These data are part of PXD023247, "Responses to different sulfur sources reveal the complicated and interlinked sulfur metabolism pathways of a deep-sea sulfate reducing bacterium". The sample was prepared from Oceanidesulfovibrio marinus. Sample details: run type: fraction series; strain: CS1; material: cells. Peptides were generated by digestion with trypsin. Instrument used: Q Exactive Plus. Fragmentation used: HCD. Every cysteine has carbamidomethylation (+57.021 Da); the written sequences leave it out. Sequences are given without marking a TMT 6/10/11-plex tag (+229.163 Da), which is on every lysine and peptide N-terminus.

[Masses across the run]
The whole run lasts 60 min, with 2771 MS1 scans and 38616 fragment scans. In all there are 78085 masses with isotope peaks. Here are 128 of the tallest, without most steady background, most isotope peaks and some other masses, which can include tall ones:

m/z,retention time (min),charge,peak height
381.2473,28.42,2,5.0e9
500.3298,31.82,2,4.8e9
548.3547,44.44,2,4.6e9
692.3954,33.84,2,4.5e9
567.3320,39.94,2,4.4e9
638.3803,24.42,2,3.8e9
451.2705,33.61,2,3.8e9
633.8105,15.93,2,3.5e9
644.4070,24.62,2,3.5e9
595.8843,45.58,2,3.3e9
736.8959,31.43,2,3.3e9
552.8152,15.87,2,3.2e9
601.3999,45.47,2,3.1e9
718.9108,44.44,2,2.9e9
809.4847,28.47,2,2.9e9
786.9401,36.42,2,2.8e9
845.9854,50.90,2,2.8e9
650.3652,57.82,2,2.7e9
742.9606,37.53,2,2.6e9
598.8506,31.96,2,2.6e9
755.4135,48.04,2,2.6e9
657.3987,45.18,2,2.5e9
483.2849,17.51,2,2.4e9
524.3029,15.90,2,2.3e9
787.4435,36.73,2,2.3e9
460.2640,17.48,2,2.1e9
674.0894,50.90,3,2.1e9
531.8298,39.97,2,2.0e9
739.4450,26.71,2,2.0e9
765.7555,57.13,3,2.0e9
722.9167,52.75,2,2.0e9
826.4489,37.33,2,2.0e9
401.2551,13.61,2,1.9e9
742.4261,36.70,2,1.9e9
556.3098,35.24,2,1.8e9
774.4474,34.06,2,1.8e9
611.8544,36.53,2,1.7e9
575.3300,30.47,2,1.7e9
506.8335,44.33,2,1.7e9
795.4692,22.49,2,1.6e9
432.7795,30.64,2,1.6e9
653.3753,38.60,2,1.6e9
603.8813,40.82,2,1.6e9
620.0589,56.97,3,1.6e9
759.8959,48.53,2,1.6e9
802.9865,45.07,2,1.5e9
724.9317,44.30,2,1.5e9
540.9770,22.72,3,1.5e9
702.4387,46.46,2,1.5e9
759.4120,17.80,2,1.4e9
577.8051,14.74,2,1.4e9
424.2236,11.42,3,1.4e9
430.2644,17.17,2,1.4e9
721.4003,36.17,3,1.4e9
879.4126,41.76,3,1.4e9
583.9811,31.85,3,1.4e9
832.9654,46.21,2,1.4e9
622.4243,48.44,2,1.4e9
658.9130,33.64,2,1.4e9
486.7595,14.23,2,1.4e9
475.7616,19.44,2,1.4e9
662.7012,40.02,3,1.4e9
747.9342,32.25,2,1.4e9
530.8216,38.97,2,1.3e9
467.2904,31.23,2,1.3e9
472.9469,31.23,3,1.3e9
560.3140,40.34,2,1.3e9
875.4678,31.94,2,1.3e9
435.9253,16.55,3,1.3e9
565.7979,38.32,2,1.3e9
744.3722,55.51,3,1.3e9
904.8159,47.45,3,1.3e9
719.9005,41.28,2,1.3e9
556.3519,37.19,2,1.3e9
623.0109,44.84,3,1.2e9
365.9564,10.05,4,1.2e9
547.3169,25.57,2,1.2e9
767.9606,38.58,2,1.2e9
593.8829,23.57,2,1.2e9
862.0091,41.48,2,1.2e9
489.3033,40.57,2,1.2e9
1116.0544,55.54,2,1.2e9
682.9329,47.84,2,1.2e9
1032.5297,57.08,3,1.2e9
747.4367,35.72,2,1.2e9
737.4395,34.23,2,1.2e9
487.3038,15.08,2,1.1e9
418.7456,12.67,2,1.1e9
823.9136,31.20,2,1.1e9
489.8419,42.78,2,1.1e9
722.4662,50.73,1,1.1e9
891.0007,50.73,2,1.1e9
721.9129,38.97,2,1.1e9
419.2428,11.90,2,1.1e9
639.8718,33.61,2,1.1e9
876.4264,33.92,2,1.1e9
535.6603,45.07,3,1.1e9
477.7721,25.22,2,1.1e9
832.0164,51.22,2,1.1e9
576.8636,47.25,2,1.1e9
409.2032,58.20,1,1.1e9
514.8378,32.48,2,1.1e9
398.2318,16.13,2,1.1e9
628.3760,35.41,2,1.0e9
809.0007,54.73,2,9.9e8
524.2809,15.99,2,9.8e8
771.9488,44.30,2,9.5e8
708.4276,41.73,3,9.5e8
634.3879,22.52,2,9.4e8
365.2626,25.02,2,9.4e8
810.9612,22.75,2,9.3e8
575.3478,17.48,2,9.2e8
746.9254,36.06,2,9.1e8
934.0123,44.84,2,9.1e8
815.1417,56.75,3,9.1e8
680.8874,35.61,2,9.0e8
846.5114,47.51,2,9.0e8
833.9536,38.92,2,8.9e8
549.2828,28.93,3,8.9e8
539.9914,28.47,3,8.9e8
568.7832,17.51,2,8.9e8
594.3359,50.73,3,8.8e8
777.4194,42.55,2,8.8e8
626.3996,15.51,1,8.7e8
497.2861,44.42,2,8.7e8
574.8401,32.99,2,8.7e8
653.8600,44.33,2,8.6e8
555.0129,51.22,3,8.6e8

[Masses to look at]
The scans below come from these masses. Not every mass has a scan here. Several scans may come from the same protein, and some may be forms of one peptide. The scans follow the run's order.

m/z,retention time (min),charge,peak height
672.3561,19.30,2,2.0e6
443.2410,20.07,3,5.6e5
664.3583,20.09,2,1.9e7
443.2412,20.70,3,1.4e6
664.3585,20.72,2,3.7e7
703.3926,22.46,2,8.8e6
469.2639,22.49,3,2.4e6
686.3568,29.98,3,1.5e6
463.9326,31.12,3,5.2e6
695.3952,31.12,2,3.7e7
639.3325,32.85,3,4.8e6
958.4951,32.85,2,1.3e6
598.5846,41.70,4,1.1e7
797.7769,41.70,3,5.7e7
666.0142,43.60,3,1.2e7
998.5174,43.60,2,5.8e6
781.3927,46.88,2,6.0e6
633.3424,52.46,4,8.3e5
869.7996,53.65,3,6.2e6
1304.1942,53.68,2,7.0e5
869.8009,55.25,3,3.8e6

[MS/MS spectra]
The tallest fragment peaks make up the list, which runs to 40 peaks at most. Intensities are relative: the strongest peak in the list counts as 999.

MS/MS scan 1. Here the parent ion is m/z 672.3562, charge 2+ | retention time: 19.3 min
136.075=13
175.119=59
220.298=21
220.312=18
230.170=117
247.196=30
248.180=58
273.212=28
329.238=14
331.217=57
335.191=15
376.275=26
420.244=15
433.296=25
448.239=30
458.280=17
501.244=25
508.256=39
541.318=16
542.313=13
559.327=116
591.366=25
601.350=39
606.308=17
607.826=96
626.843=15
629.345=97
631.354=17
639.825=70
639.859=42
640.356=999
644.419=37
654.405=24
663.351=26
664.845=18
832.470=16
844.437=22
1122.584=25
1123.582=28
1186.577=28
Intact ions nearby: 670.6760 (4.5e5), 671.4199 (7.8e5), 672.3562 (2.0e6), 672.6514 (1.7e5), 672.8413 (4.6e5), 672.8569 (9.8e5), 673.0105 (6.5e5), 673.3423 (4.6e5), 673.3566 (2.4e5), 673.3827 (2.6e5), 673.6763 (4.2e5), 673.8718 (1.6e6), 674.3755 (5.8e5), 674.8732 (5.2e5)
ID: W(diox)SAM(ox)GTGK (weak)
Peak annotations: 230.170 (cleaved tag), 376.275 (y1), 420.244 (a1), 433.296 (y2), 448.239 (b1), 591.366 (y4), 606.308 (b3), 640.356 (prec-CH4SO++), 663.351 (prec-H2O++), 832.470 (y7-CH4SO)

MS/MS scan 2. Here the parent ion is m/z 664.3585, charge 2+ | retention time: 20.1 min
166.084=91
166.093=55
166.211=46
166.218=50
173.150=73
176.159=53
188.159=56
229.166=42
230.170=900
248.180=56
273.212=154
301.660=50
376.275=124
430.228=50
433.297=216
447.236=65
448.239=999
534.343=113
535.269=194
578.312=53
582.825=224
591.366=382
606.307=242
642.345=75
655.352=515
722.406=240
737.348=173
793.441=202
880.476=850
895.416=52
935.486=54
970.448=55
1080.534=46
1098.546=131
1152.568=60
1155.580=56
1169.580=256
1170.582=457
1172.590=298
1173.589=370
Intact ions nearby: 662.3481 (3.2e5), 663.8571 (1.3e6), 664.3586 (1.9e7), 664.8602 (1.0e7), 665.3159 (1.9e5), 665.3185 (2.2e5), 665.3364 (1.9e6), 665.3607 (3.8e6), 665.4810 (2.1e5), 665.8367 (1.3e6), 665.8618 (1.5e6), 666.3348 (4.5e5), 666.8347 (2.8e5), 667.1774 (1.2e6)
ID: W(diox)SAMGTGK (strong)
Peak annotations: 230.170 (cleaved tag), 376.275 (y1), 433.297 (y2), 448.239 (b1), 534.343 (y3), 535.269 (b2), 578.312 (a3), 591.366 (y4), 606.307 (b3), 655.352 (prec-H2O++), 722.406 (y5), 737.348 (b4), 793.441 (y6), 880.476 (y7), 895.416 (b6)

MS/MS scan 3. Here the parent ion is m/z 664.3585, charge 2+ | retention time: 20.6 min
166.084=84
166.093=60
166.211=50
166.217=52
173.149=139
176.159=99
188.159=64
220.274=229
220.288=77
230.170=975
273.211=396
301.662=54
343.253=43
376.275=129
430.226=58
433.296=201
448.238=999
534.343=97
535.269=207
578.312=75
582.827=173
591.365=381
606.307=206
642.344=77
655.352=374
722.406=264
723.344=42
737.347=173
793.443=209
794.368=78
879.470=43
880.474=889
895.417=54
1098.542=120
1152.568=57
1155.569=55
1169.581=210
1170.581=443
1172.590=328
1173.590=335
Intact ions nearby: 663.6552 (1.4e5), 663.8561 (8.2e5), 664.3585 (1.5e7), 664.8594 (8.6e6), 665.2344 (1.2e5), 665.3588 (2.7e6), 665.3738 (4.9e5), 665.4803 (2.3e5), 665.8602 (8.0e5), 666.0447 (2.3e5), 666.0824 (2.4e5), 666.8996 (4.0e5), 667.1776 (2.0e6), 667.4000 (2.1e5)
Same precursor as scan 2. Recurring here: that scan's b6, y1, y2, y3, y4, y5, y6 and y7.
ID: W(diox)SAMGTGK (strong)
Peak annotations: 230.170 (cleaved tag), 376.275 (y1), 433.296 (y2), 448.238 (b1), 534.343 (y3), 535.269 (b2), 578.312 (a3), 591.365 (y4), 606.307 (b3), 655.352 (prec-H2O++), 722.406 (y5), 737.347 (b4), 793.443 (y6), 794.368 (b5), 880.474 (y7), 895.417 (b6)

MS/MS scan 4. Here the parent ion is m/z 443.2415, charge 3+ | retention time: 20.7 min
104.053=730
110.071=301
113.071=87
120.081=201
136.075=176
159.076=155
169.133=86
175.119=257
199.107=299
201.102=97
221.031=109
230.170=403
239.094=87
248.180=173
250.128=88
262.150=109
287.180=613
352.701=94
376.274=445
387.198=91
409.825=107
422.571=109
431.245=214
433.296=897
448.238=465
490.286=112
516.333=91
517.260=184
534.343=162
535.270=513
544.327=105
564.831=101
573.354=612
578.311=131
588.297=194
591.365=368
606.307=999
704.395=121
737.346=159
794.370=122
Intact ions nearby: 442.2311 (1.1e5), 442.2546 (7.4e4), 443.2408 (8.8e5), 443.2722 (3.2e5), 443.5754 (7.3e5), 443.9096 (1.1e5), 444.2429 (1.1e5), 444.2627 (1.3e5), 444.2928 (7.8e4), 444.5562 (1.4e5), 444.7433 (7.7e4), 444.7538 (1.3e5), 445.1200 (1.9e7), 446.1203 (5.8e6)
The same neutral mass as scan 2, in a different charge state. Shared peaks include that scan's b1, b2, b3, b4, y1, y2, y3 and y4.
ID: W(diox)SAMGTGK (strong)
Peak annotations: 104.053 (imm M), 159.076 (int. SA), 230.170 (cleaved tag), 287.180 (y4-H2O++), 352.701 (y5-H2O++), 376.274 (y1), 433.296 (y2), 448.238 (b1), 516.333 (y3-H2O), 517.260 (b2-H2O), 534.343 (y3), 535.270 (b2), 573.354 (y4-H2O), 578.311 (a3), 588.297 (b3-H2O), 591.365 (y4), 606.307 (b3), 704.395 (y5-H2O), 737.346 (b4), 794.370 (b5)

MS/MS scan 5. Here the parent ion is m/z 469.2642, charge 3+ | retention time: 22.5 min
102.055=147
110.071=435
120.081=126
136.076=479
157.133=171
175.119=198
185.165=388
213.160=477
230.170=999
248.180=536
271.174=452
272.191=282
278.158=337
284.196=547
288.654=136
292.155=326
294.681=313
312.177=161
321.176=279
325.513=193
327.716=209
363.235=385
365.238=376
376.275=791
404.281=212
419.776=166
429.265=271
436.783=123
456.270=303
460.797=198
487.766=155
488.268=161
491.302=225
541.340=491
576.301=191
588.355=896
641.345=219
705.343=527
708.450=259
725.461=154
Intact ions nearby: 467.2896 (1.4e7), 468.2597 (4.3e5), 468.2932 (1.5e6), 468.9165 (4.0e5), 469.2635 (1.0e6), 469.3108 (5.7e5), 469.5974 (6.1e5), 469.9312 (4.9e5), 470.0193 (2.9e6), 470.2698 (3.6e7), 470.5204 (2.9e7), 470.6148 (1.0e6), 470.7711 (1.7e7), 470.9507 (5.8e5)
ID: AAGM(ox)ELPDK (very strong)
Peak annotations: 102.055 (imm E), 230.170 (cleaved tag), 294.681 (y3++), 376.275 (y1), 429.265 (b3), 491.302 (y2), 576.301 (b4), 588.355 (y3), 641.345 (b5-CH4SO), 705.343 (b5)

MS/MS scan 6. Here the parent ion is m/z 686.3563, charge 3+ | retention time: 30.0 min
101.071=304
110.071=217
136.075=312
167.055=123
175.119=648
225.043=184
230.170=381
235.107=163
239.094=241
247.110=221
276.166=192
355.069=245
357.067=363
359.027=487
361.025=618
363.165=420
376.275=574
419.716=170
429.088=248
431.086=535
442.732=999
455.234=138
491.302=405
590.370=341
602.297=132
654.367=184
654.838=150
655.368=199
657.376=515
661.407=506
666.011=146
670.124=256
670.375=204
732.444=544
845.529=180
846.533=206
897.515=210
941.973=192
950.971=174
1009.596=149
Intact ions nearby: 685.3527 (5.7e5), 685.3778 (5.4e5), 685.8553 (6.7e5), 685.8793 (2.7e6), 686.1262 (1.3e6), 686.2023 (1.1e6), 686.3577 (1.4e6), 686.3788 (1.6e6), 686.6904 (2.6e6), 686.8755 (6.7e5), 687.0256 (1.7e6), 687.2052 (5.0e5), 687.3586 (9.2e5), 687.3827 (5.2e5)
ID: TILVASERDGYTMTDR (weak); or PGAERPSYGPGGGPSERR as its M+1 isotope (very weak)
More than one peptide fits the precursor and some of the fragments.
Peak annotations for the first candidate: 136.075 (imm Y), 175.119 (y1), 230.170 (cleaved tag), 941.973 (b15++)

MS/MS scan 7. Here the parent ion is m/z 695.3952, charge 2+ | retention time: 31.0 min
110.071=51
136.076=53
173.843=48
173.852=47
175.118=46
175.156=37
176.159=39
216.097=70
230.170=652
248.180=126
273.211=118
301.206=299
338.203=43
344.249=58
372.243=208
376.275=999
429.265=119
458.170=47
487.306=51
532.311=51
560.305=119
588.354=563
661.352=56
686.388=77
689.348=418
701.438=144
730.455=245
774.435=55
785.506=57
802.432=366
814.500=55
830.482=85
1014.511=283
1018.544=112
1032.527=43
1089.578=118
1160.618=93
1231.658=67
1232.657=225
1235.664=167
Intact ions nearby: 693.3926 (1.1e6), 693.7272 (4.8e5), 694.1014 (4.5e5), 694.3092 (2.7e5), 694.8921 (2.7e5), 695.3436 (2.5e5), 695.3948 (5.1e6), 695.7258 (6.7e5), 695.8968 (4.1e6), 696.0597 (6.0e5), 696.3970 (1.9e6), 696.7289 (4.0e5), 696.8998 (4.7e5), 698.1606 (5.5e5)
Relative to scan 5, this peptide measures about 15.99 Da lighter. Recurring here: scan 5's b3, y1 and y3. Shifted by that mass: scan 5's b4 to 560.305, b5 to 689.348.
ID: AAGMELPDK (very strong)
Peak annotations: 230.170 (cleaved tag), 273.211 (a1), 301.206 (b1), 344.249 (a2), 372.243 (b2), 376.275 (y1), 429.265 (b3), 532.311 (a4), 560.305 (b4), 588.354 (y3), 661.352 (a5), 686.388 (prec-H2O++), 689.348 (b5), 701.438 (y4), 774.435 (a6), 802.432 (b6), 830.482 (y5), 1014.511 (b8), 1018.544 (y7), 1089.578 (y8)

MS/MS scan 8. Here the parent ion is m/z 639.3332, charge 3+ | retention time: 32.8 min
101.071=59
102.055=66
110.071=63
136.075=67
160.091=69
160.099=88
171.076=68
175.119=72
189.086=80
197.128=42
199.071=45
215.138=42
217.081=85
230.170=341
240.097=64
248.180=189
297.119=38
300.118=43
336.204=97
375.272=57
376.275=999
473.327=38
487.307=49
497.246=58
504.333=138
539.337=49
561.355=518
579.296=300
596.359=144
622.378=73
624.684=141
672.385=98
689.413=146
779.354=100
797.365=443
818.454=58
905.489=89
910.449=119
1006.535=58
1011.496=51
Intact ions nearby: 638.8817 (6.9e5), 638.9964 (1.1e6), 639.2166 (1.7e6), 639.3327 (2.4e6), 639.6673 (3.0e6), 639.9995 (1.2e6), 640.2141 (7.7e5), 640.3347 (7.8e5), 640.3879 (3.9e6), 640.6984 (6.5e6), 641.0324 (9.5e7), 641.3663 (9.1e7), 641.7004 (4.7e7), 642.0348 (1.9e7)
ID: FSDW(diox)ITSEQGQK (strong)
Peak annotations: 101.071 (imm Q), 102.055 (imm E), 171.076 (int. TS-H2O), 189.086 (int. TS), 197.128 (int. IT-H2O), 199.071 (int. SE-H2O), 215.138 (int. IT), 217.081 (int. SE), 230.170 (cleaved tag), 376.275 (y1), 487.307 (y2-NH3), 504.333 (y2), 561.355 (y3), 579.296 (b3), 672.385 (y4-NH3), 689.413 (y4), 779.354 (b4-H2O), 797.365 (b4), 818.454 (y5), 905.489 (y6), 910.449 (b5), 1006.535 (y7), 1011.496 (b6)

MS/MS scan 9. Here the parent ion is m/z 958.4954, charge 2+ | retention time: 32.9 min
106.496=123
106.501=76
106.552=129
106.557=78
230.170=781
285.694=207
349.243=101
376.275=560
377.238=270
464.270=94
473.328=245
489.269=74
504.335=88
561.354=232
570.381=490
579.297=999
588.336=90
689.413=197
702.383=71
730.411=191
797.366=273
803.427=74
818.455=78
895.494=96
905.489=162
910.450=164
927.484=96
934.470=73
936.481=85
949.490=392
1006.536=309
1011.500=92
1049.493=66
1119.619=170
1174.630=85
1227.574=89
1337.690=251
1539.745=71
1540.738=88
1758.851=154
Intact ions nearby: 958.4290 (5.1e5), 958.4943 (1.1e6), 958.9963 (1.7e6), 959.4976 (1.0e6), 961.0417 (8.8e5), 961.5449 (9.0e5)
Same neutral mass as scan 8, in a different charge state and at about the same time. Shared peaks include that scan's b6, y1, y2, y3, y4, y5, y6 and y7.
ID: FSDW(diox)ITSEQGQK (strong)
Peak annotations: 230.170 (cleaved tag), 349.243 (a1), 376.275 (y1), 377.238 (b1), 464.270 (b2), 504.335 (y2), 561.354 (y3), 579.297 (b3), 689.413 (y4), 797.366 (b4), 818.455 (y5), 905.489 (y6), 910.450 (b5), 949.490 (prec-H2O++), 1006.536 (y7), 1011.500 (b6), 1119.619 (y8), 1227.574 (b8), 1337.690 (y9), 1539.745 (y11), 1540.738 (y11 iso1)

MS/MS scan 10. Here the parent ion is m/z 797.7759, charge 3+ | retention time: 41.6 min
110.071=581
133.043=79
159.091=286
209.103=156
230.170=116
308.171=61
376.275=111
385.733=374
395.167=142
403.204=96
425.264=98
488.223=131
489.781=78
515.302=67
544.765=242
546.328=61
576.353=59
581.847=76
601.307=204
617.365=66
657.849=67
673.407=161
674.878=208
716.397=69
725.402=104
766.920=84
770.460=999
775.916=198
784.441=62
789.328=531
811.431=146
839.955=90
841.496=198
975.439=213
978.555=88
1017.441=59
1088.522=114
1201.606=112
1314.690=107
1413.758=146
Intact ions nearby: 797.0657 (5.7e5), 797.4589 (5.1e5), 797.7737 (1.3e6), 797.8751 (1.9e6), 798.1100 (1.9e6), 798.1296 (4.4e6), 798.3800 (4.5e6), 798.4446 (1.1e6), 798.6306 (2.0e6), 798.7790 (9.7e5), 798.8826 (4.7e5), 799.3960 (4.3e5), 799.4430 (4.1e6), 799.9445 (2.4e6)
ID: GIDCNADILLVHAPPAEK (very strong)
Peak annotations: 110.071 (imm H), 133.043 (imm C(cam)), 209.103 (int. HA), 230.170 (cleaved tag), 308.171 (int. VHA), 376.275 (y1), 385.733 (y5++), 489.781 (y7++), 515.302 (b3), 576.353 (y3), 673.407 (y4), 770.460 (y5), 775.916 (b12++), 811.431 (b13++), 841.496 (y6), 975.439 (b7), 978.555 (y7), 1088.522 (b8), 1201.606 (b9), 1314.690 (b10), 1413.758 (b11)

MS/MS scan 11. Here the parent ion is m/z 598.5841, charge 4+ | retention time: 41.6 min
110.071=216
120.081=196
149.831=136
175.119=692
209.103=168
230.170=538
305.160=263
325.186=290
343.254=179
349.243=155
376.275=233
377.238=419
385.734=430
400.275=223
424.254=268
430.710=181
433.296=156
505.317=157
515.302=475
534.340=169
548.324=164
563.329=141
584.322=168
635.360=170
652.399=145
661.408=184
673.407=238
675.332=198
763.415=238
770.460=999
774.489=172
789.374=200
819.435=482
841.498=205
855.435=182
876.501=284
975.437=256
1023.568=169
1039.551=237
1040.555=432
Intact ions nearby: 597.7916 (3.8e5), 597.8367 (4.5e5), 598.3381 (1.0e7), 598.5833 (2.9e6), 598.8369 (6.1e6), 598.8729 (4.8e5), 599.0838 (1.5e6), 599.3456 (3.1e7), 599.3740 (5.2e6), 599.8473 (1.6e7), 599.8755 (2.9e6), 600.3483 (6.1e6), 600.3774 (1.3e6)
Same neutral mass as scan 10, at another charge and at about the same time. Recurring here: scan 10's b3, b7, y1, y4, y5, y5++ and y6.
ID: GIDCNADILLVHAPPAEK (very strong)
Peak annotations: 110.071 (imm H), 230.170 (cleaved tag), 376.275 (y1), 385.734 (y5++), 400.275 (b2), 505.317 (y2), 515.302 (b3), 652.399 (y10++), 673.407 (y4), 675.332 (b4), 770.460 (y5), 789.374 (b5), 841.498 (y6), 975.437 (b7)

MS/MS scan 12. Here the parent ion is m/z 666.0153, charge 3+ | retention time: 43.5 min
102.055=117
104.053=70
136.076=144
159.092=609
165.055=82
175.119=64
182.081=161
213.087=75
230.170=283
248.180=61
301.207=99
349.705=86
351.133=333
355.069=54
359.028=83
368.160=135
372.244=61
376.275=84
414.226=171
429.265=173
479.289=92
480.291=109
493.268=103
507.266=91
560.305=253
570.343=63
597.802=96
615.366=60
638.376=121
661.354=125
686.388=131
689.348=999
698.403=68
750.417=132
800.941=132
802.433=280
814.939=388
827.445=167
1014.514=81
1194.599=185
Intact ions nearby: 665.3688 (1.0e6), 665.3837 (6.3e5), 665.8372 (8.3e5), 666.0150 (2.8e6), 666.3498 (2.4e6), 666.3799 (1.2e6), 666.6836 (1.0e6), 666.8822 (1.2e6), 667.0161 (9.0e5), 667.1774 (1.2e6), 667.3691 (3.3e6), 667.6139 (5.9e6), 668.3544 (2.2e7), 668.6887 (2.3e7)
Relative to scan 7, the neutral mass is about 606.25 Da heavier. Shared peaks include scan 7's b1, b2, b3, b4, b5, b6 and b8. Moved by the same mass: that scan's y3 to 1194.599 (y7 here).
ID: AAGMELPDKQEWY (very strong)
Peak annotations: 102.055 (imm E), 104.053 (imm M), 136.076 (imm Y), 159.092 (imm W), 182.081 (y1), 213.087 (int. PD), 230.170 (cleaved tag), 301.207 (b1), 368.160 (y2), 372.244 (b2), 429.265 (b3), 560.305 (b4), 570.343 (int. PDK), 597.802 (y7++), 615.366 (int. KQE), 661.354 (a5), 686.388 (b9++), 689.348 (b5), 698.403 (int. PDKQ), 750.417 (b10++), 802.433 (b6), 814.939 (b11++), 827.445 (int. PDKQE), 1014.514 (b8), 1194.599 (y7)

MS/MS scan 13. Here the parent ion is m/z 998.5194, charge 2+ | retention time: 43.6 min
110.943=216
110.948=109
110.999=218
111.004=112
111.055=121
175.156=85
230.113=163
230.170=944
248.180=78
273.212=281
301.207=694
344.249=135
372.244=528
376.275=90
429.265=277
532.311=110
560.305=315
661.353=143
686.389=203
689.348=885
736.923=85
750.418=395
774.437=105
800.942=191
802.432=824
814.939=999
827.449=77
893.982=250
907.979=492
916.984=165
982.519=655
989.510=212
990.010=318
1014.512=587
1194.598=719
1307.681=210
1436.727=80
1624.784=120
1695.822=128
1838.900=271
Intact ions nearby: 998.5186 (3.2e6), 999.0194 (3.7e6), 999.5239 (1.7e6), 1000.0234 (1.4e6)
The same neutral mass as scan 12, at another charge and at about the same time. The peaks in common include that scan's b4, b5, b6, b8, b9++, b10++, b11++ and y7.
ID: AAGMELPDKQEWY (very strong)
Peak annotations: 230.170 (cleaved tag), 273.212 (a1), 301.207 (b1), 344.249 (a2), 372.244 (b2), 429.265 (b3), 532.311 (a4), 560.305 (b4), 661.353 (a5), 686.389 (b9++), 689.348 (b5), 750.418 (b10++), 774.437 (a6), 802.432 (b6), 814.939 (b11++), 827.449 (int. PDKQE), 907.979 (b12++), 982.519 (y5), 989.510 (prec-H2O++), 990.010 (prec-NH3++), 1014.512 (b8), 1194.598 (y7), 1307.681 (y8), 1436.727 (y9), 1624.784 (y11), 1695.822 (y12)

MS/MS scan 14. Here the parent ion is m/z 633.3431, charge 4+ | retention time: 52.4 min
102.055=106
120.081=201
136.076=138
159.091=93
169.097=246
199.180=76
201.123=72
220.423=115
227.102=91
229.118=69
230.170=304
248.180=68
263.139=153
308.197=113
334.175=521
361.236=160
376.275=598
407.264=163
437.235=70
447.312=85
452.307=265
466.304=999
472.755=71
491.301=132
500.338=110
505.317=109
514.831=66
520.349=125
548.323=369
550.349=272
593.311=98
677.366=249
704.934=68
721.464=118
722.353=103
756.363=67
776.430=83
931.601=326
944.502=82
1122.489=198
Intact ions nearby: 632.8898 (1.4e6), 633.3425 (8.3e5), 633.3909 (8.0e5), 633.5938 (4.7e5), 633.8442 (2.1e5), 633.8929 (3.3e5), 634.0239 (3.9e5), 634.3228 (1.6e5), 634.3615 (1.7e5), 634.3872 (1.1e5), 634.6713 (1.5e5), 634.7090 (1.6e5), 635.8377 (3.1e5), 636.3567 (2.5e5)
ID: YEAENN(deam)GNPPLVILVEGDK (moderate); or YEAENNGN(deam)PPLVILVEGDK (very weak); or YEAEN(deam)NGNPPLVILVEGDK (very weak)
The doubt is over which residue is modified.
Peak annotations for the first candidate: 102.055 (imm E), 136.076 (imm Y), 230.170 (cleaved tag), 308.197 (int. PPL), 376.275 (y1), 407.264 (int. PPLV), 491.301 (y2), 520.349 (int. PPLVI), 548.323 (y3), 593.311 (b3), 677.366 (y4), 704.934 (y11++), 722.353 (b4), 776.430 (y5), 1122.489 (b8)

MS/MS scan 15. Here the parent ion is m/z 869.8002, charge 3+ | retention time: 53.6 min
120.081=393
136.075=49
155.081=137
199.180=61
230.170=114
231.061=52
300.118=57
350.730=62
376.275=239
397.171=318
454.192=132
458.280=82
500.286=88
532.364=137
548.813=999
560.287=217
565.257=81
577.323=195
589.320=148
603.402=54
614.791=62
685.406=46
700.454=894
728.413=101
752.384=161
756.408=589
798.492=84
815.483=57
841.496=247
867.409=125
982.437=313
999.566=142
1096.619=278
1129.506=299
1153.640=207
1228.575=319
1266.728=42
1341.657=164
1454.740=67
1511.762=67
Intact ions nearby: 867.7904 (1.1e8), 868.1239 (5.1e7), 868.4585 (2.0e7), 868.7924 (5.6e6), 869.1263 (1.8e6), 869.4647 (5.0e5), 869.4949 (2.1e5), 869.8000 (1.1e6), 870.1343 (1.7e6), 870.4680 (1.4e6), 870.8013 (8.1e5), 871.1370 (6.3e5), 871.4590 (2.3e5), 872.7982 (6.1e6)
ID: EVMYN(deam)DFVIIGPPSDPAGVK (very strong)
Peak annotations: 120.081 (imm F), 136.075 (imm Y), 155.081 (int. GP), 230.170 (cleaved tag), 231.061 (int. N(deam)D), 300.118 (int. PSD), 350.730 (y5++), 376.275 (y1), 397.171 (int. PPSD), 458.280 (b2), 500.286 (y8++), 532.364 (y3), 548.813 (y9++), 565.257 (int. PPSDPA), 577.323 (y10++), 589.320 (b3), 603.402 (y4), 700.454 (y5), 752.384 (b4), 815.483 (y6), 867.409 (b5), 982.437 (b6), 999.566 (y8), 1096.619 (y9), 1129.506 (b7), 1153.640 (y10), 1228.575 (b8), 1266.728 (y11), 1341.657 (b9), 1454.740 (b10), 1511.762 (b11)

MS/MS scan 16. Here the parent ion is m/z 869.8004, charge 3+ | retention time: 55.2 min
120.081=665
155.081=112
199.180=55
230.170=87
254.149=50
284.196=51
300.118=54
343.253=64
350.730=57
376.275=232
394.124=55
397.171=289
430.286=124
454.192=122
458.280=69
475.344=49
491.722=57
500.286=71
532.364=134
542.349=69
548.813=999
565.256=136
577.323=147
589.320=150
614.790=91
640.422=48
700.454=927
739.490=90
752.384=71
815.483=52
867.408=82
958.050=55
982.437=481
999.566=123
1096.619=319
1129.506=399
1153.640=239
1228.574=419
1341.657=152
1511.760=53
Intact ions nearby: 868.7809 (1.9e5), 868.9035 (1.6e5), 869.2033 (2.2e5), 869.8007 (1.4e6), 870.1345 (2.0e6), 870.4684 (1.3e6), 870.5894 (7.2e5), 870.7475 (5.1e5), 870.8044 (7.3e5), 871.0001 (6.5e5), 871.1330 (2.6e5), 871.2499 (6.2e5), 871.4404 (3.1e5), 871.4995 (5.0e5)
Same precursor as scan 15, but 2 min later. Shared peaks include that scan's y5++, y6, y8, y8++, y9, y9++, y10 and y10++.
ID: EVMYN(deam)DFVIIGPPSDPAGVK (very strong)
Peak annotations: 120.081 (imm F), 155.081 (int. GP), 230.170 (cleaved tag), 284.196 (int. IIG), 300.118 (int. PSD), 350.730 (y5++), 376.275 (y1), 394.124 (int. YN(deam)D), 397.171 (int. PPSD), 430.286 (a2), 458.280 (b2), 475.344 (y2), 500.286 (y8++), 532.364 (y3), 548.813 (y9++), 565.256 (int. PPSDPA), 577.323 (y10++), 589.320 (b3), 700.454 (y5), 752.384 (b4), 815.483 (y6), 867.408 (b5), 982.437 (b6), 999.566 (y8), 1096.619 (y9), 1129.506 (b7), 1153.640 (y10), 1228.574 (b8), 1341.657 (b9), 1511.760 (b11)

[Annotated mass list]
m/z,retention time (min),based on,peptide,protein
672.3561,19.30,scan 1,W(diox)SAM(ox)GTGK (only a guess),"Tungsten ABC transporter substrate-binding protein (A0A6P1ZKL6), if the peptide is right"
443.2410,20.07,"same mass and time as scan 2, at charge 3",W(diox)SAMGTGK,Tungsten ABC transporter substrate-binding protein (A0A6P1ZKL6)
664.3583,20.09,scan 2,W(diox)SAMGTGK,Tungsten ABC transporter substrate-binding protein (A0A6P1ZKL6)
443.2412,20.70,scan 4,W(diox)SAMGTGK,Tungsten ABC transporter substrate-binding protein (A0A6P1ZKL6)
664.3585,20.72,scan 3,W(diox)SAMGTGK,Tungsten ABC transporter substrate-binding protein (A0A6P1ZKL6)
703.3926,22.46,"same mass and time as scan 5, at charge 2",AAGM(ox)ELPDK,Tungsten ABC transporter substrate-binding protein (A0A6P1ZKL6)
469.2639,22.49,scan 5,AAGM(ox)ELPDK,Tungsten ABC transporter substrate-binding protein (A0A6P1ZKL6)
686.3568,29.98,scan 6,TILVASERDGYTMTDR (uncertain),"Tungsten ABC transporter substrate-binding protein (A0A6P1ZKL6), if the peptide is right"
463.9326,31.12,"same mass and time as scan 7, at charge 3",AAGMELPDK,Tungsten ABC transporter substrate-binding protein (A0A6P1ZKL6)
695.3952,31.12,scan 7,AAGMELPDK,Tungsten ABC transporter substrate-binding protein (A0A6P1ZKL6)
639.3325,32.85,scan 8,FSDW(diox)ITSEQGQK,Tungsten ABC transporter substrate-binding protein (A0A6P1ZKL6)
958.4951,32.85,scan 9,FSDW(diox)ITSEQGQK,Tungsten ABC transporter substrate-binding protein (A0A6P1ZKL6)
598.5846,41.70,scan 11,GIDCNADILLVHAPPAEK,Tungsten ABC transporter substrate-binding protein (A0A6P1ZKL6)
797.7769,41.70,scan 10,GIDCNADILLVHAPPAEK,Tungsten ABC transporter substrate-binding protein (A0A6P1ZKL6)
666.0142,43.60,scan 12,AAGMELPDKQEWY,Tungsten ABC transporter substrate-binding protein (A0A6P1ZKL6)
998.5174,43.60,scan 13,AAGMELPDKQEWY,Tungsten ABC transporter substrate-binding protein (A0A6P1ZKL6)
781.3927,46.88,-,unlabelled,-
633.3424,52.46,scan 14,YEAENN(deam)GNPPLVILVEGDK (site uncertain),Tungsten ABC transporter substrate-binding protein (A0A6P1ZKL6)
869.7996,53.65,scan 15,EVMYN(deam)DFVIIGPPSDPAGVK,Tungsten ABC transporter substrate-binding protein (A0A6P1ZKL6)
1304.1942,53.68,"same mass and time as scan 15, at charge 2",EVMYN(deam)DFVIIGPPSDPAGVK,Tungsten ABC transporter substrate-binding protein (A0A6P1ZKL6)
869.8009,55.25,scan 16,EVMYN(deam)DFVIIGPPSDPAGVK,Tungsten ABC transporter substrate-binding protein (A0A6P1ZKL6)

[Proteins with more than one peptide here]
- Scans 2, 3, 4, 5, 7, 8, 9, 10, 11, 12, 13, 14, 15 and 16: 7 peptides of Tungsten ABC transporter substrate-binding protein (DQK91_04890, A0A6P1ZKL6). These scans cover residues 59-66, 71-88, 101-120, 157-169, 200-218 and 245-256 of its 274 residues. Scans 1 and 6 may belong here too.